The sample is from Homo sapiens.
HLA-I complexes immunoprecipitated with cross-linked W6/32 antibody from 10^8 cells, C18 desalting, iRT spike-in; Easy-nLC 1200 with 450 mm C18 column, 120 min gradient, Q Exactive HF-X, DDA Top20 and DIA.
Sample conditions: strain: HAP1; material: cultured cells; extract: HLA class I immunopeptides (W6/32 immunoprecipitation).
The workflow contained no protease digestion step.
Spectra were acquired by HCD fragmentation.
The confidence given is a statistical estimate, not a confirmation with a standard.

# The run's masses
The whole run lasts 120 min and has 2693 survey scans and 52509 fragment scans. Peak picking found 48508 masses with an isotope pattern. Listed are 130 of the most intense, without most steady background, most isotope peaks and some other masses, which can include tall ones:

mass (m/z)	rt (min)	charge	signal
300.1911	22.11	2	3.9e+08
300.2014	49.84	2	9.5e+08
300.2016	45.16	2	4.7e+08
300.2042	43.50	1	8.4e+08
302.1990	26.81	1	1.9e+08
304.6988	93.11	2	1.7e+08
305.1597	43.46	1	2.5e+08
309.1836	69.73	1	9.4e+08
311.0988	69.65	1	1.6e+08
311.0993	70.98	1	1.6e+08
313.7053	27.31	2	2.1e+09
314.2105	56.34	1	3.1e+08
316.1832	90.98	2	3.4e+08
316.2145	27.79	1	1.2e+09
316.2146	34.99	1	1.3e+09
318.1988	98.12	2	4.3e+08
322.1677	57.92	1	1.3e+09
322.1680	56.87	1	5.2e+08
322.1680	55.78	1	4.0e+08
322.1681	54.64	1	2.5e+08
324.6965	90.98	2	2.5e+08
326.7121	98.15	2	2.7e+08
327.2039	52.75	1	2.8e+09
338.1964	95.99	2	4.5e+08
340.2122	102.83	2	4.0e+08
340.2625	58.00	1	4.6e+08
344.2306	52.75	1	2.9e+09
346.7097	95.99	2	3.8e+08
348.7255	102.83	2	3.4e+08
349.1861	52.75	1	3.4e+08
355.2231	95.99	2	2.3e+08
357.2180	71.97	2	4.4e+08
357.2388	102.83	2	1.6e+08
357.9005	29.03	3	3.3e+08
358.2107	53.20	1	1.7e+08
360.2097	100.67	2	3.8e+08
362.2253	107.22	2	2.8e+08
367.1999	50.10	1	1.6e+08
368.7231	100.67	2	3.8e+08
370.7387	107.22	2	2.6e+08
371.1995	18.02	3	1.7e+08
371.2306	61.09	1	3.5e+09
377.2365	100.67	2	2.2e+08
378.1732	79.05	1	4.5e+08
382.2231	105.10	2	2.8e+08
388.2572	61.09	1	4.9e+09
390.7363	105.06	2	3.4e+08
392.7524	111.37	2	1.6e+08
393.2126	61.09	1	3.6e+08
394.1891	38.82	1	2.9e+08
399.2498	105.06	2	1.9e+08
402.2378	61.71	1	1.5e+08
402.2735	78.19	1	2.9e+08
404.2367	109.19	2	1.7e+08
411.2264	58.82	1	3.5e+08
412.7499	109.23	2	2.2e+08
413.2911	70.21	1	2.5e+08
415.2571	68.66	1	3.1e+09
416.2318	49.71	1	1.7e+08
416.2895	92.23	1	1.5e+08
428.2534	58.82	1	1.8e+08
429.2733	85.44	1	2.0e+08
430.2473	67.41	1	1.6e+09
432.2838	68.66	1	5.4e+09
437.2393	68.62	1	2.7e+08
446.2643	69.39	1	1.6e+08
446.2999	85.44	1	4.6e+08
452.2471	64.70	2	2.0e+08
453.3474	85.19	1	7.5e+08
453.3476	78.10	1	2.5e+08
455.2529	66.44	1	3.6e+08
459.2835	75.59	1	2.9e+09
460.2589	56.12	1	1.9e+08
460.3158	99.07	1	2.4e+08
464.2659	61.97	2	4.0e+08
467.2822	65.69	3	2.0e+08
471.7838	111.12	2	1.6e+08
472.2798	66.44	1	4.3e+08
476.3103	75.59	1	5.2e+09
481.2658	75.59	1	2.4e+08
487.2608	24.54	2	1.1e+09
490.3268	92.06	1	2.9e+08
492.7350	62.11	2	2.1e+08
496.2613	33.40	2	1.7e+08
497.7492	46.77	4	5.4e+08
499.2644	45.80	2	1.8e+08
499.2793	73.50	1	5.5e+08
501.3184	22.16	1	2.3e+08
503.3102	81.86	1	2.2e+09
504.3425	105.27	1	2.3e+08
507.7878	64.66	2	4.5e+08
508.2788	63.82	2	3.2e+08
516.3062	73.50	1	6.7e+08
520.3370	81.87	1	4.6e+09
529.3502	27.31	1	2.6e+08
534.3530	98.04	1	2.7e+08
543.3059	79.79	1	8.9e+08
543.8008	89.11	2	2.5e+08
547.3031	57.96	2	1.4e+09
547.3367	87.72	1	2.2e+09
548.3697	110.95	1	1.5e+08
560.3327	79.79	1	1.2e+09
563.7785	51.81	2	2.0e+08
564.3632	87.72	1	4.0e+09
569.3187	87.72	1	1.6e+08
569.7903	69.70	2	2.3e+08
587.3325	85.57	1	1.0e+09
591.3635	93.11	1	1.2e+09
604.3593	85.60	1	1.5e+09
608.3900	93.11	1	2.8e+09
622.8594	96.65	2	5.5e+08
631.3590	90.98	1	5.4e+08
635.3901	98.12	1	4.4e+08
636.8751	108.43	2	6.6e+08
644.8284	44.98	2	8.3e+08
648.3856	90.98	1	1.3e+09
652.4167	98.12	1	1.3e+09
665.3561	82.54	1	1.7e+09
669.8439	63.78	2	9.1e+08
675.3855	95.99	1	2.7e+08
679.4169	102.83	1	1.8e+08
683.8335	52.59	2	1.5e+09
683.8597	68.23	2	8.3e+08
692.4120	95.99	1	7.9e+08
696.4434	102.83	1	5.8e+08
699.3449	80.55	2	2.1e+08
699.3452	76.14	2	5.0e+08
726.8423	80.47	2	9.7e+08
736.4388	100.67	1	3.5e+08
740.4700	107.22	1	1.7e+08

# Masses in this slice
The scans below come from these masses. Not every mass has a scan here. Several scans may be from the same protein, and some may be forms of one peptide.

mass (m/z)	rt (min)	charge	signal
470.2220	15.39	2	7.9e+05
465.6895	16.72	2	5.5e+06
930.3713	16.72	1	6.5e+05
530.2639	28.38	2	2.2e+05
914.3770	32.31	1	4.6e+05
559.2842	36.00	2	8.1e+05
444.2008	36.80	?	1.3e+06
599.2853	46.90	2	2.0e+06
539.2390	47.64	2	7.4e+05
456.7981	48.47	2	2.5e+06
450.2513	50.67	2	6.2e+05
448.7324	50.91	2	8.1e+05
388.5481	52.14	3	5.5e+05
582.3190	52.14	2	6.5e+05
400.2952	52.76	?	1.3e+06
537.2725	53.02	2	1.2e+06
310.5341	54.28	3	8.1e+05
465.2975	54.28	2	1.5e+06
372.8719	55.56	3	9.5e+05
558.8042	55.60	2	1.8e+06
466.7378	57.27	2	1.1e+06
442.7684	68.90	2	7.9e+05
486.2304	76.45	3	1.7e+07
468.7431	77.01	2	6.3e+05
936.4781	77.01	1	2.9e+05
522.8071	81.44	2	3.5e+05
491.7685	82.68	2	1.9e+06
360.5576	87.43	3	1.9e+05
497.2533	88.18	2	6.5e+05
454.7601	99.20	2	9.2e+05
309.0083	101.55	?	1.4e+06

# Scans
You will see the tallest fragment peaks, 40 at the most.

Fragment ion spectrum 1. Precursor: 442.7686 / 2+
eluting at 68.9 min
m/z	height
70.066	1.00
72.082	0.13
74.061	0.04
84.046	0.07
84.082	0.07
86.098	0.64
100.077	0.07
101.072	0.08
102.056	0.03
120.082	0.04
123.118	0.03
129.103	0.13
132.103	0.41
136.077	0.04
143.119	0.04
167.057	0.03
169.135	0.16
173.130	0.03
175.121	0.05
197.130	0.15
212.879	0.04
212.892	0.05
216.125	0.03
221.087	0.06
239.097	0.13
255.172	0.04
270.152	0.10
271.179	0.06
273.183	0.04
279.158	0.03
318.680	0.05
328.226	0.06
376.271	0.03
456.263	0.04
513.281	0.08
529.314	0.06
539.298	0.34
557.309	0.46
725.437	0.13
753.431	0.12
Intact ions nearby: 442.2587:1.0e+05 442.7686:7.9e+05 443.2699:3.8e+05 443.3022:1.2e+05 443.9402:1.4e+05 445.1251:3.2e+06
Possible peptides:
* REGLTPVL - 0.90
From: Chaperone Ric-8B (RIC8B, Q9NVN3)
Assignments: 70.066 immonium P; 72.082 immonium V; 74.061 immonium T; 84.046 immonium E-H2O; 86.098 immonium L/I; 102.056 immonium E; 132.103 y1; 169.135 int(PV-CO); 197.130 int(PV); 270.152 b5-H2O++; 279.158 b5++; 318.680 b6-H2O++; 328.226 y3; 456.263 b4; 529.314 a5; 539.298 b5-H2O; 557.309 b5; 725.437 a7; 753.431 b7

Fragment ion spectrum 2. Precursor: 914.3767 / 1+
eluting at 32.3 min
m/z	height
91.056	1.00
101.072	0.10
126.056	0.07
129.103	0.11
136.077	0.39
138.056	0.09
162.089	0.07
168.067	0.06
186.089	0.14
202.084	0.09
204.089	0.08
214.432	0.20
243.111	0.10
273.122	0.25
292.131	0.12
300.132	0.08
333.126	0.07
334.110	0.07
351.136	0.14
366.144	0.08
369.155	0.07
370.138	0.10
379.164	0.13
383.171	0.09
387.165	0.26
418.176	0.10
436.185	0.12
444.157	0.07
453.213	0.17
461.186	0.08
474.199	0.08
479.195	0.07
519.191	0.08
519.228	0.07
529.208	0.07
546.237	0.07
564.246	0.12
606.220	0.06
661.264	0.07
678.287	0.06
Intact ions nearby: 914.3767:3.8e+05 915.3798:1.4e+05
Possible peptides:
* AGYSGQNSM - 0.98
From: Heterogeneous nuclear ribonucleoprotein F (HNRNPF, P52597)
Assignments: 101.072 a2; 136.077 immonium Y; 273.122 int(SGQ); 292.131 b3; 300.132 int(GQN); 333.126 y3-H2O; 351.136 y3; 379.164 b4; 387.165 int(SGQN); 418.176 b5-H2O; 436.185 b5; 461.186 y4-H2O; 479.195 y4; 519.191 y5-NH3; 546.237 b6-H2O; 564.246 b6; 606.220 y6-NH3; 661.264 b7-NH3; 678.287 b7

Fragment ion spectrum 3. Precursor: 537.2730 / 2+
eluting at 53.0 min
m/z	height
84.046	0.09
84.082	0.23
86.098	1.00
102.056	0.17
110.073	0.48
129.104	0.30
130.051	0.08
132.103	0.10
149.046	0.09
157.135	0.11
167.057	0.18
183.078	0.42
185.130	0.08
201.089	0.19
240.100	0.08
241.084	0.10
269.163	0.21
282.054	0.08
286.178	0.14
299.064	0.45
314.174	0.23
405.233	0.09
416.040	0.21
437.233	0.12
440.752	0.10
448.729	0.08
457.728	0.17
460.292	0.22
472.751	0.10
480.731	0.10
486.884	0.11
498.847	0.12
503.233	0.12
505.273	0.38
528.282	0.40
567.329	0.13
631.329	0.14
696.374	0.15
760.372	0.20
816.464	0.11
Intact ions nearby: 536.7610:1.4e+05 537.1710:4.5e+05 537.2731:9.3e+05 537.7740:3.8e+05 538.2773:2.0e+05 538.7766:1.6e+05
Possible peptides:
* [+42.0106]-SALEKSM[+15.9949]HL - 0.99
From: Protein phosphatase methylesterase 1 (PPME1, Q9Y570)
Assignments: 84.046 immonium E-H2O; 84.082 immonium K-NH3; 86.098 immonium L/I; 102.056 a1; 110.073 immonium H; 130.051 b1; 132.103 y1; 157.135 int(AL-CO); 183.078 b2-H2O; 185.130 int(AL); 201.089 b2; 269.163 y2; 286.178 a3; 314.174 b3; 405.233 y7-CH4SO++; 437.233 y7++; 440.752 y8-CH4SO++; 472.751 y8++; 503.233 y4; 505.273 prec-CH4SO++; 567.329 y5-CH4SO; 631.329 y5; 696.374 y6-CH4SO; 760.372 y6

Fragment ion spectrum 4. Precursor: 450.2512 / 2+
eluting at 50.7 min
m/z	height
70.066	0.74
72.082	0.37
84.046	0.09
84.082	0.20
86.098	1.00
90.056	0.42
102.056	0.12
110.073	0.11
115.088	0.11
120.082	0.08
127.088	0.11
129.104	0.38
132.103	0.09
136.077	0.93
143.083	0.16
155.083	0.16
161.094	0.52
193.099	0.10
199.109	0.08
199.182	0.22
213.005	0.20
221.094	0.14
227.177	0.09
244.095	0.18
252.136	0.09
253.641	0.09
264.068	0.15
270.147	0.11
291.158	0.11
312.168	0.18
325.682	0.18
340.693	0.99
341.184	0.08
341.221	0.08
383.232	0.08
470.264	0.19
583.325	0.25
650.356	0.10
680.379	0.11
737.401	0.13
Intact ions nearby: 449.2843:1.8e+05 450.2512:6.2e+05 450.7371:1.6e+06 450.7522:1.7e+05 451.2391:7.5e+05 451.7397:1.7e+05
Possible peptides:
* IINEPTAAA - 0.90
From: Heat shock cognate 71 kDa protein (HSPA8, P11142) (or a close relative)
Assignments: 70.066 immonium P; 84.046 immonium E-H2O; 86.098 immonium L/I; 90.056 y1; 102.056 immonium E; 143.083 y2-H2O; 161.094 y2; 199.182 a2; 227.177 b2; 252.136 int(PTA-H2O); 270.147 int(PTA); 341.184 int(PTAA); 341.221 b3; 470.264 b4; 650.356 b6-H2O

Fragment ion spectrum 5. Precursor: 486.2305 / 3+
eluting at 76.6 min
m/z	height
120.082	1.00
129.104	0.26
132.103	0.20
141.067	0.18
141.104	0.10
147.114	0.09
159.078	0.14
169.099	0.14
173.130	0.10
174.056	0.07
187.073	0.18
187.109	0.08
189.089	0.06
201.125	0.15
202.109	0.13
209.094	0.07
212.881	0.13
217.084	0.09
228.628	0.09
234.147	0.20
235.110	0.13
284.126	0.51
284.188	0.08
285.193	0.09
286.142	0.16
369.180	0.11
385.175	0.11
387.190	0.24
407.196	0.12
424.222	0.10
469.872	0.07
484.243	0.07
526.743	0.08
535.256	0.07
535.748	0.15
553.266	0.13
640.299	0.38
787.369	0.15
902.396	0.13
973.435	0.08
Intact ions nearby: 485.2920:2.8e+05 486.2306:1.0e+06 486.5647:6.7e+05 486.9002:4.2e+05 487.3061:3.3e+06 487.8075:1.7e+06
Possible peptides: no confident match

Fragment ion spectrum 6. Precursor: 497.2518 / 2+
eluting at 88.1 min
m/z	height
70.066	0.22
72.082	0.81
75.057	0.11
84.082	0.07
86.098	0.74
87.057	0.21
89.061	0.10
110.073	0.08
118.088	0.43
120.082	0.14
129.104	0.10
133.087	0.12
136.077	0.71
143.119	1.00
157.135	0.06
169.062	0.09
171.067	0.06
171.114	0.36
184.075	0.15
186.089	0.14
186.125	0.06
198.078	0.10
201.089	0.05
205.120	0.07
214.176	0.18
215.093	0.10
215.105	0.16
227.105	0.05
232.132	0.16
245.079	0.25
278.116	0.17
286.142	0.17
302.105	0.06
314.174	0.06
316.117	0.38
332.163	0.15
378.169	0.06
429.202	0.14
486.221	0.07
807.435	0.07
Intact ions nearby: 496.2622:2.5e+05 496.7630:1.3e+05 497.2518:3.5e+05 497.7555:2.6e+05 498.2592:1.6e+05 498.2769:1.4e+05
Possible peptides:
* GLDEALYNV - 0.98
From: Selenocysteine insertion sequence-binding protein 2-like (SECISBP2L, Q93073)
Assignments: 72.082 immonium V; 86.098 immonium L/I; 87.057 immonium N; 118.088 y1; 136.077 immonium Y; 143.119 a2; 171.114 b2; 201.089 int(EA); 215.105 y2-NH3; 232.132 y2; 245.079 int(DE); 278.116 int(YN); 286.142 b3; 314.174 int(EAL); 316.117 int(DEA); 378.169 y3-NH3; 429.202 int(LDEA); 486.221 b5

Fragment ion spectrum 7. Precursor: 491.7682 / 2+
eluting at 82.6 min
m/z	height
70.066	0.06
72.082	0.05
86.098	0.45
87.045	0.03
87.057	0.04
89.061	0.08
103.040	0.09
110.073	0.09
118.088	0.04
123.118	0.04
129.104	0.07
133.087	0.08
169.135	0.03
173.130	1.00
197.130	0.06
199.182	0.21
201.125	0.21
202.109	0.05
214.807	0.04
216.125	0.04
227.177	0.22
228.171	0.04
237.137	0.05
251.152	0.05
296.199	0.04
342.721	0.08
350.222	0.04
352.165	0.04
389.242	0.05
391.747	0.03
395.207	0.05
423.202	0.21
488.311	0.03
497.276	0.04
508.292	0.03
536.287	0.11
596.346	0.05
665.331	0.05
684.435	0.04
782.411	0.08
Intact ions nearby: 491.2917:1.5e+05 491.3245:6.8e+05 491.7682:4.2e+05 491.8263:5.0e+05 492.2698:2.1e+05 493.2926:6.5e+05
Possible peptides:
* SLADVHIEV - 0.99
From: TATA-binding protein-associated factor 172 (BTAF1, O14981)
Assignments: 72.082 immonium V; 86.098 immonium L/I; 110.073 immonium H; 118.088 y1; 173.130 a2; 201.125 b2; 237.137 int(VH); 251.152 int(HI); 350.222 int(VHI); 352.165 int(DVH); 423.202 int(ADVH); 497.276 y4; 596.346 y5; 782.411 y7

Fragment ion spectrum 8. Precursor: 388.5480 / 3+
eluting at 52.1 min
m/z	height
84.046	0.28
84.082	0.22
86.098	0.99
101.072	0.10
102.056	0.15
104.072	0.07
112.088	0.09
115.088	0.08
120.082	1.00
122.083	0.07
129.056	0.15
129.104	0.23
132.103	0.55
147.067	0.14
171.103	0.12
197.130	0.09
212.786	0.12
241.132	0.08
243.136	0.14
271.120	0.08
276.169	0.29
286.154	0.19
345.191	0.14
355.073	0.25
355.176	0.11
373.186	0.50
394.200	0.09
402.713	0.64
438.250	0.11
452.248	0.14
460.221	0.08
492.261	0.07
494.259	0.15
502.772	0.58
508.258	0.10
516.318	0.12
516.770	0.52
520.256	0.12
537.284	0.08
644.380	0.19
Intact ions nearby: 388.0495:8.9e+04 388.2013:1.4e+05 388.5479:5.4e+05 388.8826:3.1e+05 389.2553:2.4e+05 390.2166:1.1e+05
Possible peptides:
* RESFQRVEL - 0.99
From: NF-kappa-B inhibitor-interacting Ras-like protein 2 (NKIRAS2, Q9NYR9)
Assignments: 84.046 immonium E-H2O; 86.098 immonium L/I; 101.072 immonium Q; 102.056 immonium E; 112.088 immonium R-NH3; 120.082 immonium F; 132.103 y1; 243.136 y2-H2O; 286.154 b2; 345.191 a3; 355.176 b3-H2O; 373.186 b3; 394.200 b6-NH3++; 402.713 b6++; 452.248 b7++; 492.261 a4; 508.258 b8-NH3++; 516.318 y4; 516.770 b8++; 520.256 b4; 644.380 y5

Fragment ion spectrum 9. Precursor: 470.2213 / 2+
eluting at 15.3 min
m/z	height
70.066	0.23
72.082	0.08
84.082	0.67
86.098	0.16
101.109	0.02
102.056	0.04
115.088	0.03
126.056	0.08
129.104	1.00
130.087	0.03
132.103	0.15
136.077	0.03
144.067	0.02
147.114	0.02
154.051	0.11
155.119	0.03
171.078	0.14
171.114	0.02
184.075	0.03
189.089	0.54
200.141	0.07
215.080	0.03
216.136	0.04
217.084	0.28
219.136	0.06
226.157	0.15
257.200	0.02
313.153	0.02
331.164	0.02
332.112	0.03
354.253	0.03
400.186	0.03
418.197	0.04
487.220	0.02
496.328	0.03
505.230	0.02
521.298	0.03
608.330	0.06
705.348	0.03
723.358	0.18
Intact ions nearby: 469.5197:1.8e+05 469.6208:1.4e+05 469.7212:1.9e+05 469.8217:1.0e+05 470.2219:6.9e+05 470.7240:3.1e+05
Possible peptides:
* SEDSKSSSL - 0.99
From: Sex comb on midleg-like protein 2 (SCML2, Q9UQR0)
Assignments: 84.082 immonium K-NH3; 86.098 immonium L/I; 101.109 immonium K; 102.056 immonium E; 132.103 y1; 189.089 a2; 217.084 b2; 219.136 y2; 313.153 int(DSK-H2O); 331.164 int(DSK); 332.112 b3; 418.197 int(DSKS); 521.298 y5; 608.330 y6; 705.348 y7-H2O; 723.358 y7

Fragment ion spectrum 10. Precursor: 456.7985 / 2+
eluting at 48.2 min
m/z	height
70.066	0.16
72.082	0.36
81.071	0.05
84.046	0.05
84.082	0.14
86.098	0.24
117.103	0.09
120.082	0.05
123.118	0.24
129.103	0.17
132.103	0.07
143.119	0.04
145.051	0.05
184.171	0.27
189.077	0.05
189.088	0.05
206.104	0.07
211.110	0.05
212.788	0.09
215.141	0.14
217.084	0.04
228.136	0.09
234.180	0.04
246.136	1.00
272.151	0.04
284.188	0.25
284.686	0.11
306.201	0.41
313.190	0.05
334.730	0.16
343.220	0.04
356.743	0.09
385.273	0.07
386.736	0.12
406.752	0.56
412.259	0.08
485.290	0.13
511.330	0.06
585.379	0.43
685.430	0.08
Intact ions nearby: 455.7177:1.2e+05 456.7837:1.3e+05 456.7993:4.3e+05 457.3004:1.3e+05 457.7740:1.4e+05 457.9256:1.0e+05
Possible peptides:
* TIILSGLPV - 0.60
* TILLPRTV - 0.05
* none of these - 0.35
From: Large neutral amino acids transporter small subunit 1 (SLC7A5, Q01650), if the peptide is right
Assignments for the first candidate: 70.066 immonium P; 72.082 immonium V; 86.098 immonium L/I; 215.141 b2; 585.379 b6

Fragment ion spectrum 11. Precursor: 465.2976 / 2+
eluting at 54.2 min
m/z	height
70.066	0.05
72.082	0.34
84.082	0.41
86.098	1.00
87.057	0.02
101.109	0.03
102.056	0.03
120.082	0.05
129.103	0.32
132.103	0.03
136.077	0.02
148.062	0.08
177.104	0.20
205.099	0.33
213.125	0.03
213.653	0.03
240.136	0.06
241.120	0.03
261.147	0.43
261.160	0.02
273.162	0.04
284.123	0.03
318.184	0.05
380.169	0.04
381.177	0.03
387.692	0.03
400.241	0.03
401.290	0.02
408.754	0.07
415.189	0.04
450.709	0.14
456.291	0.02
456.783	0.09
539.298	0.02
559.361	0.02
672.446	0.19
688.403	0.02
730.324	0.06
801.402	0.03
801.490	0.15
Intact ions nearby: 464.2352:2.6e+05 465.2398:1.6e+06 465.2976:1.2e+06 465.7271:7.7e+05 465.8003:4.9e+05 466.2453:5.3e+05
Possible peptides:
* KEGTIIRL - 0.99
From: RNA-binding protein 33 (RBM33, Q96EV2)
Assignments: 84.082 immonium K-NH3; 86.098 immonium L/I; 101.109 a1; 102.056 immonium E; 132.103 y1; 240.136 b2-H2O; 241.120 b2-NH3; 401.290 y3; 456.291 prec-H2O++; 456.783 prec-NH3++; 672.446 y6; 801.490 y7

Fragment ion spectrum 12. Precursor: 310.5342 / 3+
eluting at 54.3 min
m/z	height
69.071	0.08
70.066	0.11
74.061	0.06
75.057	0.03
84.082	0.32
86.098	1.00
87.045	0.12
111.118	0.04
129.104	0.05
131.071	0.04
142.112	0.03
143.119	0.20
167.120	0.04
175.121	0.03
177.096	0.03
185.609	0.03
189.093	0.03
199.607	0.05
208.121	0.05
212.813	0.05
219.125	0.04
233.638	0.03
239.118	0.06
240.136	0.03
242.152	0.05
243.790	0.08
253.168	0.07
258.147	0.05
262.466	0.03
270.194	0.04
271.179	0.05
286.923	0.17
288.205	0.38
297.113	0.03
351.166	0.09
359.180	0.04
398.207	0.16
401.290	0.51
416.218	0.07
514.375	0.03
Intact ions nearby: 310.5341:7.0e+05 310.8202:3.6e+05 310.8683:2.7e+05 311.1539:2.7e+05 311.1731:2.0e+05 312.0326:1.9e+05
Possible peptides:
* EKGTLIRI - 0.60
* KEGTIIRL - 0.25
Assignments for the first candidate: 74.061 immonium T; 84.082 immonium K-NH3; 86.098 immonium L/I; 199.607 b4-H2O++; 240.136 b2-H2O; 258.147 b2; 270.194 y2-H2O; 271.179 y2-NH3; 288.205 y2; 398.207 b4-H2O; 401.290 y3; 416.218 b4; 514.375 y4

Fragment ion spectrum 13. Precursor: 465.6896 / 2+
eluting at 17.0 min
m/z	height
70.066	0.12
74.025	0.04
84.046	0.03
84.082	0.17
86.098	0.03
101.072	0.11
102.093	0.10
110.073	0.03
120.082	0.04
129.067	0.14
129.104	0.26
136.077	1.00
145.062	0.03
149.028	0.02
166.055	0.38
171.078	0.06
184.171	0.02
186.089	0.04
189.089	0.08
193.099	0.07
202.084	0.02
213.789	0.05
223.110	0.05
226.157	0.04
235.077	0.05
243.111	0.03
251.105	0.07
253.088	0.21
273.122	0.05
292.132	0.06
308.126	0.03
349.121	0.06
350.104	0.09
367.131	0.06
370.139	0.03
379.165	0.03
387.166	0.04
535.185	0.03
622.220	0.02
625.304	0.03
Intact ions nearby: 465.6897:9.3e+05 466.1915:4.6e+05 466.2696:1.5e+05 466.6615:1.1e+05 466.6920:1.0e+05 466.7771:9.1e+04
Compared with scan 2, this peptide measures about 16.00 Da heavier. Shared peaks include scan 2's b3 and b4. Moved by the same mass: scan 2's y3 to 367.131.
Possible peptides:
* AGYSGQNSM[+15.9949] - 0.98
From: Heterogeneous nuclear ribonucleoprotein F (HNRNPF, P52597)
Assignments: 84.046 immonium Q-NH3; 101.072 a2; 129.067 b2; 136.077 immonium Y; 145.062 int(SG); 166.055 y1; 186.089 int(GQ); 189.089 y2-CH4SO; 202.084 int(NS); 223.110 int(YS-CO); 235.077 y2-H2O; 243.111 int(QN); 251.105 int(YS); 253.088 y2; 273.122 int(SGQ); 292.132 b3; 308.126 int(GYS); 349.121 y3-H2O; 350.104 y3-NH3; 367.131 y3; 379.165 b4; 387.166 int(SGQN); 535.185 y5-NH3; 622.220 y6-NH3

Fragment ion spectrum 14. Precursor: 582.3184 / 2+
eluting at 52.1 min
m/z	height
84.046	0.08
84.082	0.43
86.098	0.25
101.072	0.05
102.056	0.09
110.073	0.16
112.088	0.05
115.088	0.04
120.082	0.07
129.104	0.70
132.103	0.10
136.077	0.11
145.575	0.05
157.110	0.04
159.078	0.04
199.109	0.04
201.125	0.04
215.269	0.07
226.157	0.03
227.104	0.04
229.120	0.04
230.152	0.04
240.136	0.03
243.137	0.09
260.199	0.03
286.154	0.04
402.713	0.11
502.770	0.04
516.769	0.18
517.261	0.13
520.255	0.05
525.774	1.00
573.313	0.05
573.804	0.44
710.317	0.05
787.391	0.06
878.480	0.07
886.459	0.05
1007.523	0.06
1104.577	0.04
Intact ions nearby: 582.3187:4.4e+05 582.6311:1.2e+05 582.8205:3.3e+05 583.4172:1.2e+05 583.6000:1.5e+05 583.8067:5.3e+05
The same neutral mass as scan 8, at another charge and at about the same time. Shared peaks include scan 8's b2, b4, b6++, b8++ and y1.
Possible peptides:
* RESFQRVEL - 0.99
From: NF-kappa-B inhibitor-interacting Ras-like protein 2 (NKIRAS2, Q9NYR9)
Assignments: 84.046 immonium E-H2O; 86.098 immonium L/I; 101.072 immonium Q; 102.056 immonium E; 112.088 immonium R-NH3; 120.082 immonium F; 132.103 y1; 243.137 y2-H2O; 286.154 b2; 402.713 b6++; 516.769 b8++; 520.255 b4; 573.313 prec-H2O++; 573.804 prec-NH3++; 787.391 b6-NH3; 878.480 y7; 886.459 b7-NH3; 1007.523 y8

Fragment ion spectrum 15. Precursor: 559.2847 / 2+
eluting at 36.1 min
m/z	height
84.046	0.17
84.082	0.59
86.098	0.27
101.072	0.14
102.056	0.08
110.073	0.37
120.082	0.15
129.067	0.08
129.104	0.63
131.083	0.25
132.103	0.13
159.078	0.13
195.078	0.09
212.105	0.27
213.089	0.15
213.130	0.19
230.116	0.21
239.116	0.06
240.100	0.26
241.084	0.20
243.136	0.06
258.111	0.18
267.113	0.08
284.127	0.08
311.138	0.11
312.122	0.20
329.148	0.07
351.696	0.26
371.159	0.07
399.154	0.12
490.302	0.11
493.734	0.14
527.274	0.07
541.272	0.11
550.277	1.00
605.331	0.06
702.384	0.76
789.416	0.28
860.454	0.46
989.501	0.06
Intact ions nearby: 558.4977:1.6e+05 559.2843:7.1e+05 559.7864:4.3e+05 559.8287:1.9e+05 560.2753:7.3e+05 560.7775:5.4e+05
Possible peptides:
* QEASPDRTTL - 0.99
From: Rho guanine nucleotide exchange factor 10 (ARHGEF10, O15013)
Assignments: 84.046 immonium E-H2O; 86.098 immonium L/I; 101.072 a1; 102.056 immonium E; 131.083 int(AS-CO); 132.103 y1; 159.078 int(AS); 213.089 int(PD); 230.116 a2; 240.100 b2-H2O; 241.084 b2-NH3; 258.111 b2; 311.138 b3-H2O; 312.122 b3-NH3; 329.148 b3; 351.696 y6++; 371.159 int(ASPD); 399.154 b4-NH3; 490.302 y4; 493.734 b9++; 550.277 prec-H2O++; 605.331 y5; 702.384 y6; 789.416 y7; 860.454 y8; 989.501 y9

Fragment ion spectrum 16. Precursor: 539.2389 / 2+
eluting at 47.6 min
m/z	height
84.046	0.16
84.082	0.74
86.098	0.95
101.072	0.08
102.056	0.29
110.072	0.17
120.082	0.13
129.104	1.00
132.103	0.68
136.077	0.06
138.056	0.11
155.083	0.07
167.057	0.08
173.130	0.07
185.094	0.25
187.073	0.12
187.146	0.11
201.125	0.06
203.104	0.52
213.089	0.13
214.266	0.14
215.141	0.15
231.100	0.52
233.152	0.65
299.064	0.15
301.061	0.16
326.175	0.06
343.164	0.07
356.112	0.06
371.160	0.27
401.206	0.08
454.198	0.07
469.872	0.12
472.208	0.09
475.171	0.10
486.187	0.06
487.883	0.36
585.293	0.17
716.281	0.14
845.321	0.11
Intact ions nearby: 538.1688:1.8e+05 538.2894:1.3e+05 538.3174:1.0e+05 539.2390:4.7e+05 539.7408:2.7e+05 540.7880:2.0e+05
Possible peptides:
* TEEDPSGETL - 0.99
From: DNA excision repair protein ERCC-6-like (ERCC6L, Q2NKX8)
Assignments: 84.046 immonium E-H2O; 86.098 immonium L/I; 102.056 immonium E; 132.103 y1; 185.094 int(PS); 187.073 int(GE); 203.104 a2; 213.089 b2-H2O; 215.141 y2-H2O; 231.100 b2; 233.152 y2; 371.160 int(PSGE); 401.206 y4-H2O; 472.208 int(PSGET); 475.171 b4; 585.293 y6-H2O; 716.281 b7; 845.321 b8

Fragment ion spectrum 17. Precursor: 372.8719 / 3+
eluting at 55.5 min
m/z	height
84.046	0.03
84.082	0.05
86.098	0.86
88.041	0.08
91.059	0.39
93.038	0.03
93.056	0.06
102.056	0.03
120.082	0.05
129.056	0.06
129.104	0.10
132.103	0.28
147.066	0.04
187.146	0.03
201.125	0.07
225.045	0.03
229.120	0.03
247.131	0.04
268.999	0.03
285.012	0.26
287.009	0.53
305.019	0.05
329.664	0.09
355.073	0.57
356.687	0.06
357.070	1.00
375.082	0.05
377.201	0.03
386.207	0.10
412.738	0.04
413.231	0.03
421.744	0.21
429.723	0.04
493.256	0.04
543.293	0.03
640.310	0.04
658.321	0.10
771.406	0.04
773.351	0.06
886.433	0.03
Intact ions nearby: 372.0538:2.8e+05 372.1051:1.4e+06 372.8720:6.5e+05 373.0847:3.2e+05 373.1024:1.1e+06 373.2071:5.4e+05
Possible peptides:
* REKEDLVDL - 0.99
From: E3 ubiquitin-protein ligase RNF34 (RNF34, Q969K3)
Assignments: 84.046 immonium E-H2O; 84.082 immonium K-NH3; 86.098 immonium L/I; 88.041 immonium D; 102.056 immonium E; 132.103 y1; 229.120 y2-H2O; 247.131 y2; 329.664 b5++; 377.201 b6-H2O++; 386.207 b6++; 493.256 b8++; 543.293 b4; 640.310 b5-H2O; 658.321 b5; 771.406 b6

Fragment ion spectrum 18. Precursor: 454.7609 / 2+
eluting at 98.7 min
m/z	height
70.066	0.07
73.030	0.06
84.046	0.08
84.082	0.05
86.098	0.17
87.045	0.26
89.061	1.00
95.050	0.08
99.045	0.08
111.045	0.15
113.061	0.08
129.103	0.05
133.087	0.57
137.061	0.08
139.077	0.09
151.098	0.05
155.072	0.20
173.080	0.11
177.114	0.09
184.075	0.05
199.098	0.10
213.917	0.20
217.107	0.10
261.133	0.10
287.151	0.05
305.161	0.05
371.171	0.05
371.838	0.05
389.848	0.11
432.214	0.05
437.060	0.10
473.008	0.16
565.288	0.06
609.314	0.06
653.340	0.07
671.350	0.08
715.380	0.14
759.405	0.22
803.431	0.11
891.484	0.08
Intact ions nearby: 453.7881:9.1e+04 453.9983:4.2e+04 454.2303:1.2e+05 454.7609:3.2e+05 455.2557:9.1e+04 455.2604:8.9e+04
Possible peptides: no peptide assigned

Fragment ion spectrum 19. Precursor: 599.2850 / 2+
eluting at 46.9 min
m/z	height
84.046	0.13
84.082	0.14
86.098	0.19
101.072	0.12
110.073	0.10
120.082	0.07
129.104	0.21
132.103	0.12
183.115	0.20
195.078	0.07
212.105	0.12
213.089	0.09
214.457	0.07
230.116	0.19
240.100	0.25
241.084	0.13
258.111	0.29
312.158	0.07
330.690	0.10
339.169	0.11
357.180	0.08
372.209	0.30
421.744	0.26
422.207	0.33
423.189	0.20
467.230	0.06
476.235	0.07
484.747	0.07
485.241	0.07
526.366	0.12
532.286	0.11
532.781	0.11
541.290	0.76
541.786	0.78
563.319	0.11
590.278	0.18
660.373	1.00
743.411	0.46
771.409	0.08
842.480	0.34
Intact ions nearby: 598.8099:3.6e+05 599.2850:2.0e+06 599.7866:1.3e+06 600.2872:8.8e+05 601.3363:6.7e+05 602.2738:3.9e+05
Possible peptides:
* QEVQAM[+15.9949]FDTL - 0.80
* none of these - 0.20
From: Protein FAM98B (FAM98B, Q52LJ0), if the peptide is right
Assignments: 84.046 immonium E-H2O; 86.098 immonium L/I; 101.072 a1; 120.082 immonium F; 132.103 y1; 230.116 a2; 240.100 b2-H2O; 241.084 b2-NH3; 258.111 b2; 339.169 b3-H2O; 357.180 b3; 467.230 b4-H2O; 485.241 b4; 590.278 prec-H2O++

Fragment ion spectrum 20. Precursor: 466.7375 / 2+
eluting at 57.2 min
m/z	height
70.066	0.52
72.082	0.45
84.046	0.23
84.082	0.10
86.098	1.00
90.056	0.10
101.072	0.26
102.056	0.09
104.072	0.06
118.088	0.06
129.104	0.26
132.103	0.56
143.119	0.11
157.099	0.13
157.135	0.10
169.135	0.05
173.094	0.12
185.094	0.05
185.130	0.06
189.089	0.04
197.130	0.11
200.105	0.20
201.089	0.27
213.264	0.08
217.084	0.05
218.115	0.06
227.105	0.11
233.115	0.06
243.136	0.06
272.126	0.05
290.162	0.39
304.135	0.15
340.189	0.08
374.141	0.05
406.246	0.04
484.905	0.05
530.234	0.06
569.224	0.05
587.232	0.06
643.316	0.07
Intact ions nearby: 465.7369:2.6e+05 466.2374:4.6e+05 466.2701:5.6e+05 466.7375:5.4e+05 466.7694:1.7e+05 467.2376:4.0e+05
Possible peptides:
* AEETSSPVI - 0.90
From: Ankyrin repeat and LEM domain-containing protein 2 (ANKLE2, Q86XL3)
Assignments: 70.066 immonium P; 72.082 immonium V; 84.046 immonium E-H2O; 86.098 immonium L/I; 102.056 immonium E; 132.103 y1; 157.099 int(SP-CO); 169.135 int(PV-CO); 173.094 a2; 185.094 int(SP); 189.089 int(TS); 197.130 int(PV); 201.089 b2; 272.126 int(SSP); 587.232 b6-H2O

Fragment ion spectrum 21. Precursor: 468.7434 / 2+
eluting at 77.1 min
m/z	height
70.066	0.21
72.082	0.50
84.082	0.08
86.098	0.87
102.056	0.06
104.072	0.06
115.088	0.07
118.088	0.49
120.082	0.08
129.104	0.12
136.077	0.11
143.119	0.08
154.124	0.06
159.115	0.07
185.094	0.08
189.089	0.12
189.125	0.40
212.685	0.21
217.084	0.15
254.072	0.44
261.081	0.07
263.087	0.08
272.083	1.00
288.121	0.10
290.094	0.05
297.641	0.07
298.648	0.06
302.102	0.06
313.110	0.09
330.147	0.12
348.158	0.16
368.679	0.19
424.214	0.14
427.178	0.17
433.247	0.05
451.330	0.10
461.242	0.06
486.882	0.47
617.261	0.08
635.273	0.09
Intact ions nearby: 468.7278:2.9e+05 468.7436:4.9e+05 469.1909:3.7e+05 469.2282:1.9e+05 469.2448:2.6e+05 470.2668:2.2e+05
Possible peptides:
* SEAPSYIAV - 0.99
From: Sex comb on midleg-like protein 2 (SCML2, Q9UQR0)
Assignments: 70.066 immonium P; 72.082 immonium V; 86.098 immonium L/I; 102.056 immonium E; 118.088 y1; 136.077 immonium Y; 185.094 int(PS); 189.089 a2; 189.125 y2; 217.084 b2; 288.121 b3; 330.147 int(PSY-H2O); 348.158 int(PSY); 461.242 int(PSYI); 617.261 b6-H2O; 635.273 b6

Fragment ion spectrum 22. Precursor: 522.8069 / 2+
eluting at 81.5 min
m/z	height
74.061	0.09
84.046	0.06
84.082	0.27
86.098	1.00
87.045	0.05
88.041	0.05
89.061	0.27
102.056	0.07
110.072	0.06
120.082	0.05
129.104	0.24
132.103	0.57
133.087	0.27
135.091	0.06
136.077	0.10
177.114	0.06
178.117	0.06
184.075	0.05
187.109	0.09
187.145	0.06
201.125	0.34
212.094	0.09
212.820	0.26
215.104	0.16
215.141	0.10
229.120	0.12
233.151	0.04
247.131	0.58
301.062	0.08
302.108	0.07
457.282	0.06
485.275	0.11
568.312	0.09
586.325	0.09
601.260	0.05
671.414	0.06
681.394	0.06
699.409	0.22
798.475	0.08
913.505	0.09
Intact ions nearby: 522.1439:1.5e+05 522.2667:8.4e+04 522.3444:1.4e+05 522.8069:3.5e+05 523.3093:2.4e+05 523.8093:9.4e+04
Possible peptides:
* KENITIVDI - 0.99
From: Transmembrane protein 126A (TMEM126A, Q9H061)
Assignments: 74.061 immonium T; 84.046 immonium E-H2O; 84.082 immonium K-NH3; 86.098 immonium L/I; 88.041 immonium D; 102.056 immonium E; 132.103 y1; 187.109 int(VD-CO); 187.145 int(IT-CO); 215.104 int(VD); 215.141 int(IT); 229.120 y2-H2O; 247.131 y2; 457.282 a4; 485.275 b4; 568.312 b5-H2O; 586.325 b5; 671.414 a6; 681.394 b6-H2O; 699.409 b6; 798.475 b7; 913.505 b8

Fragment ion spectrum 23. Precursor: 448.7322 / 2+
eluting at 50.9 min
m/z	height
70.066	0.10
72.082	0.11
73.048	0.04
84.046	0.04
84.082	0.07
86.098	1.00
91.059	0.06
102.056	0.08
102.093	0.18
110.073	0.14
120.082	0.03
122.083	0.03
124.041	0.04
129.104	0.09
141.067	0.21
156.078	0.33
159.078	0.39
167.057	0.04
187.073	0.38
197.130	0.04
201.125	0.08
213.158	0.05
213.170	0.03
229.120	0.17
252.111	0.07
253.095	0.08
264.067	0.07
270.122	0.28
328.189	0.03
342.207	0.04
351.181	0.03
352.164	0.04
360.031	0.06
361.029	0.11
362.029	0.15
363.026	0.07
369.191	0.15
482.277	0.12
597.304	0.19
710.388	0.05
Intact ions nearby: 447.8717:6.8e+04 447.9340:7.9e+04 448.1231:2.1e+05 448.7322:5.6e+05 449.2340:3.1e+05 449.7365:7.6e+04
Possible peptides:
* GEIDIVNH - 0.99
From: Oxysterol-binding protein 1 (OSBP, P22059)
Assignments: 72.082 immonium V; 84.046 immonium E-H2O; 86.098 immonium L/I; 102.056 immonium E; 110.073 immonium H; 156.078 y1; 159.078 a2; 187.073 b2; 201.125 int(ID-CO); 213.158 int(IV); 229.120 int(ID); 252.111 y2-H2O; 253.095 y2-NH3; 270.122 y2; 328.189 int(DIV); 342.207 int(IDI); 351.181 y3-H2O; 352.164 y3-NH3; 369.191 y3; 482.277 y4; 597.304 y5; 710.388 y6

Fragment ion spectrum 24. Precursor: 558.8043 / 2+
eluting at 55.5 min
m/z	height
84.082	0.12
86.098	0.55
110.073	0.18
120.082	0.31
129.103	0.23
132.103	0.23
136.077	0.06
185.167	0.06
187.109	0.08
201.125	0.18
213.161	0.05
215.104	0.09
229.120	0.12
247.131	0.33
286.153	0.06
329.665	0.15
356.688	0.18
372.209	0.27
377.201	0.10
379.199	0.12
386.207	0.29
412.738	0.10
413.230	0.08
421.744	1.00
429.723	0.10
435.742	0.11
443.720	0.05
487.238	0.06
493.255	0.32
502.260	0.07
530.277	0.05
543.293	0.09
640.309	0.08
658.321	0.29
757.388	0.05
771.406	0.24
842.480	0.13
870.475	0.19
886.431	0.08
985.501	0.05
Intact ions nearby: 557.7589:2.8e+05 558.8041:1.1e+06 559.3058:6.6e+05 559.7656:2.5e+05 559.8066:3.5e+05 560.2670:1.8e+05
The same neutral mass as scan 17, in a different charge state and at about the same time. The peaks in common include that scan's b4, b5, b5++, b6, b6++, b8++, y1 and y2.
Possible peptides:
* REKEDLVDL - 0.99
From: E3 ubiquitin-protein ligase RNF34 (RNF34, Q969K3)
Assignments: 84.082 immonium K-NH3; 86.098 immonium L/I; 132.103 y1; 185.167 int(LV-CO); 187.109 int(VD-CO); 213.161 int(LV); 215.104 int(VD); 229.120 y2-H2O; 247.131 y2; 286.153 b2; 329.665 b5++; 377.201 b6-H2O++; 386.207 b6++; 435.742 b7++; 493.255 b8++; 543.293 b4; 640.309 b5-H2O; 658.321 b5; 771.406 b6; 842.480 a7; 870.475 b7; 985.501 b8

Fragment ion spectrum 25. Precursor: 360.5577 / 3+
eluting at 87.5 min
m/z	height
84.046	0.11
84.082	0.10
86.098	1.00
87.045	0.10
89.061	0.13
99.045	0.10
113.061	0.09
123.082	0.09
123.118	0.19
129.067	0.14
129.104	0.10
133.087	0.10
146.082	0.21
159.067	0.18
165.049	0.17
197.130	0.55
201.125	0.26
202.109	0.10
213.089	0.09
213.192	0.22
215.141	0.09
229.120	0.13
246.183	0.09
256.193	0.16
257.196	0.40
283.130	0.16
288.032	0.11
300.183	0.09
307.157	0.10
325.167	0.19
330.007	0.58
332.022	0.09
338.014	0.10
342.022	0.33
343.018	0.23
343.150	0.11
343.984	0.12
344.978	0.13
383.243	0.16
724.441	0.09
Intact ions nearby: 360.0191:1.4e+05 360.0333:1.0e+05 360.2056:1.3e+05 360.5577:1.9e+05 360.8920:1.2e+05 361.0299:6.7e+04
Possible peptides:
* EILDLIHKV - 0.90
From: TATA-binding protein-associated factor 172 (BTAF1, O14981)
Assignments: 84.046 immonium E-H2O; 84.082 immonium K-NH3; 86.098 immonium L/I; 215.141 a2; 246.183 y2; 383.243 y3; 724.441 y6

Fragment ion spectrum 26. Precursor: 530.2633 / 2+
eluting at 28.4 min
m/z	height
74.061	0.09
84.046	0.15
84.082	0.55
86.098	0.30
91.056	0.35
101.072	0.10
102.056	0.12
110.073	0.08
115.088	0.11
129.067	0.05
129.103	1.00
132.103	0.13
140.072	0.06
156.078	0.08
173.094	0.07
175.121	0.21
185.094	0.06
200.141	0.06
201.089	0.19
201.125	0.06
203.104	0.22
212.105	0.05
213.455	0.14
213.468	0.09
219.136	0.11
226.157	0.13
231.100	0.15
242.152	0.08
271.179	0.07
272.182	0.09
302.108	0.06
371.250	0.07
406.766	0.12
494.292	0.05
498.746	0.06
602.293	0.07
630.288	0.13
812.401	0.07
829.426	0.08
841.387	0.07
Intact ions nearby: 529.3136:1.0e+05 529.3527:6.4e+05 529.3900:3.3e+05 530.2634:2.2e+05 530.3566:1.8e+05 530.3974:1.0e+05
Possible peptides:
* TEDRQPNSL - 0.99
From: Rho guanine nucleotide exchange factor 10 (ARHGEF10, O15013)
Assignments: 74.061 a1; 84.046 immonium E-H2O; 86.098 immonium L/I; 101.072 immonium Q; 102.056 immonium E; 132.103 y1; 201.125 y2-H2O; 203.104 a2; 219.136 y2; 231.100 b2; 602.293 a5; 630.288 b5; 812.401 y7-NH3; 829.426 y7; 841.387 b7

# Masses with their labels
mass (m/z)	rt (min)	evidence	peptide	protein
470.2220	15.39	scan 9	SEDSKSSSL	SCML2
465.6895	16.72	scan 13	AGYSGQNSM[+15.9949]	HNRNPF
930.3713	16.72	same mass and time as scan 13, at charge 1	AGYSGQNSM[+15.9949]	HNRNPF
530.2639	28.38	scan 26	TEDRQPNSL	ARHGEF10
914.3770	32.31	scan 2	AGYSGQNSM	HNRNPF
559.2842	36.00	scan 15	QEASPDRTTL	ARHGEF10
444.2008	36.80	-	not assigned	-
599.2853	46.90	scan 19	QEVQAM[+15.9949]FDTL (uncertain)	FAM98B, if the peptide is right
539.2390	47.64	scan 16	TEEDPSGETL	ERCC6L
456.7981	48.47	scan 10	TIILSGLPV (uncertain)	SLC7A5, if the peptide is right
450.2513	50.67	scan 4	IINEPTAAA	HSPA8 (or a close relative)
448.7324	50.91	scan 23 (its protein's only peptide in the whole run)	GEIDIVNH	OSBP (rests on one peptide)
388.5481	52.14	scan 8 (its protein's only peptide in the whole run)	RESFQRVEL	NKIRAS2 (rests on one peptide)
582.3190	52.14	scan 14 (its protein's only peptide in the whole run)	RESFQRVEL	NKIRAS2 (rests on one peptide)
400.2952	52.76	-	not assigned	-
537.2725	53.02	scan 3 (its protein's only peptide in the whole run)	[+42.0106]-SALEKSM[+15.9949]HL	PPME1 (rests on one peptide)
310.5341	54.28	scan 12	EKGTLIRI (uncertain)	-
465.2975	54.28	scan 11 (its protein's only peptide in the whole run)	KEGTIIRL	RBM33 (rests on one peptide)
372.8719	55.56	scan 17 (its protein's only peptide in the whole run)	REKEDLVDL	RNF34 (rests on one peptide)
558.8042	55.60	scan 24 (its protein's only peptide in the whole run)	REKEDLVDL	RNF34 (rests on one peptide)
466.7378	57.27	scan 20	AEETSSPVI	ANKLE2
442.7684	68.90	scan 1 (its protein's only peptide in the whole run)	REGLTPVL	RIC8B (rests on one peptide)
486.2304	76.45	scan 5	not assigned	-
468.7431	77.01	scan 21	SEAPSYIAV	SCML2
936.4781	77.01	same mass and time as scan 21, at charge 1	SEAPSYIAV	SCML2
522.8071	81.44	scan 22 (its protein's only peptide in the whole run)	KENITIVDI	TMEM126A (rests on one peptide)
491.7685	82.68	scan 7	SLADVHIEV	BTAF1
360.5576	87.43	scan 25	EILDLIHKV	BTAF1
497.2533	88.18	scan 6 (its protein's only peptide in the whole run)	GLDEALYNV	SECISBP2L (rests on one peptide)
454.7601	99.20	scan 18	not assigned	-
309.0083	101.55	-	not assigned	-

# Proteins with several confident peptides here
- Scans 7 and 25: 2 peptides of TATA-binding protein-associated factor 172 (BTAF1, O14981). These scans cover residues 578-586 and 784-792 of its 1849 residues.
- Scans 9 and 21: 2 peptides of Sex comb on midleg-like protein 2 (SCML2, Q9UQR0). These scans cover residues 541-549 and 606-614 of its 700 residues.
- Scans 15 and 26: 2 peptides of Rho guanine nucleotide exchange factor 10 (ARHGEF10, O15013). These scans cover residues 191-199 and 547-556 of its 1369 residues.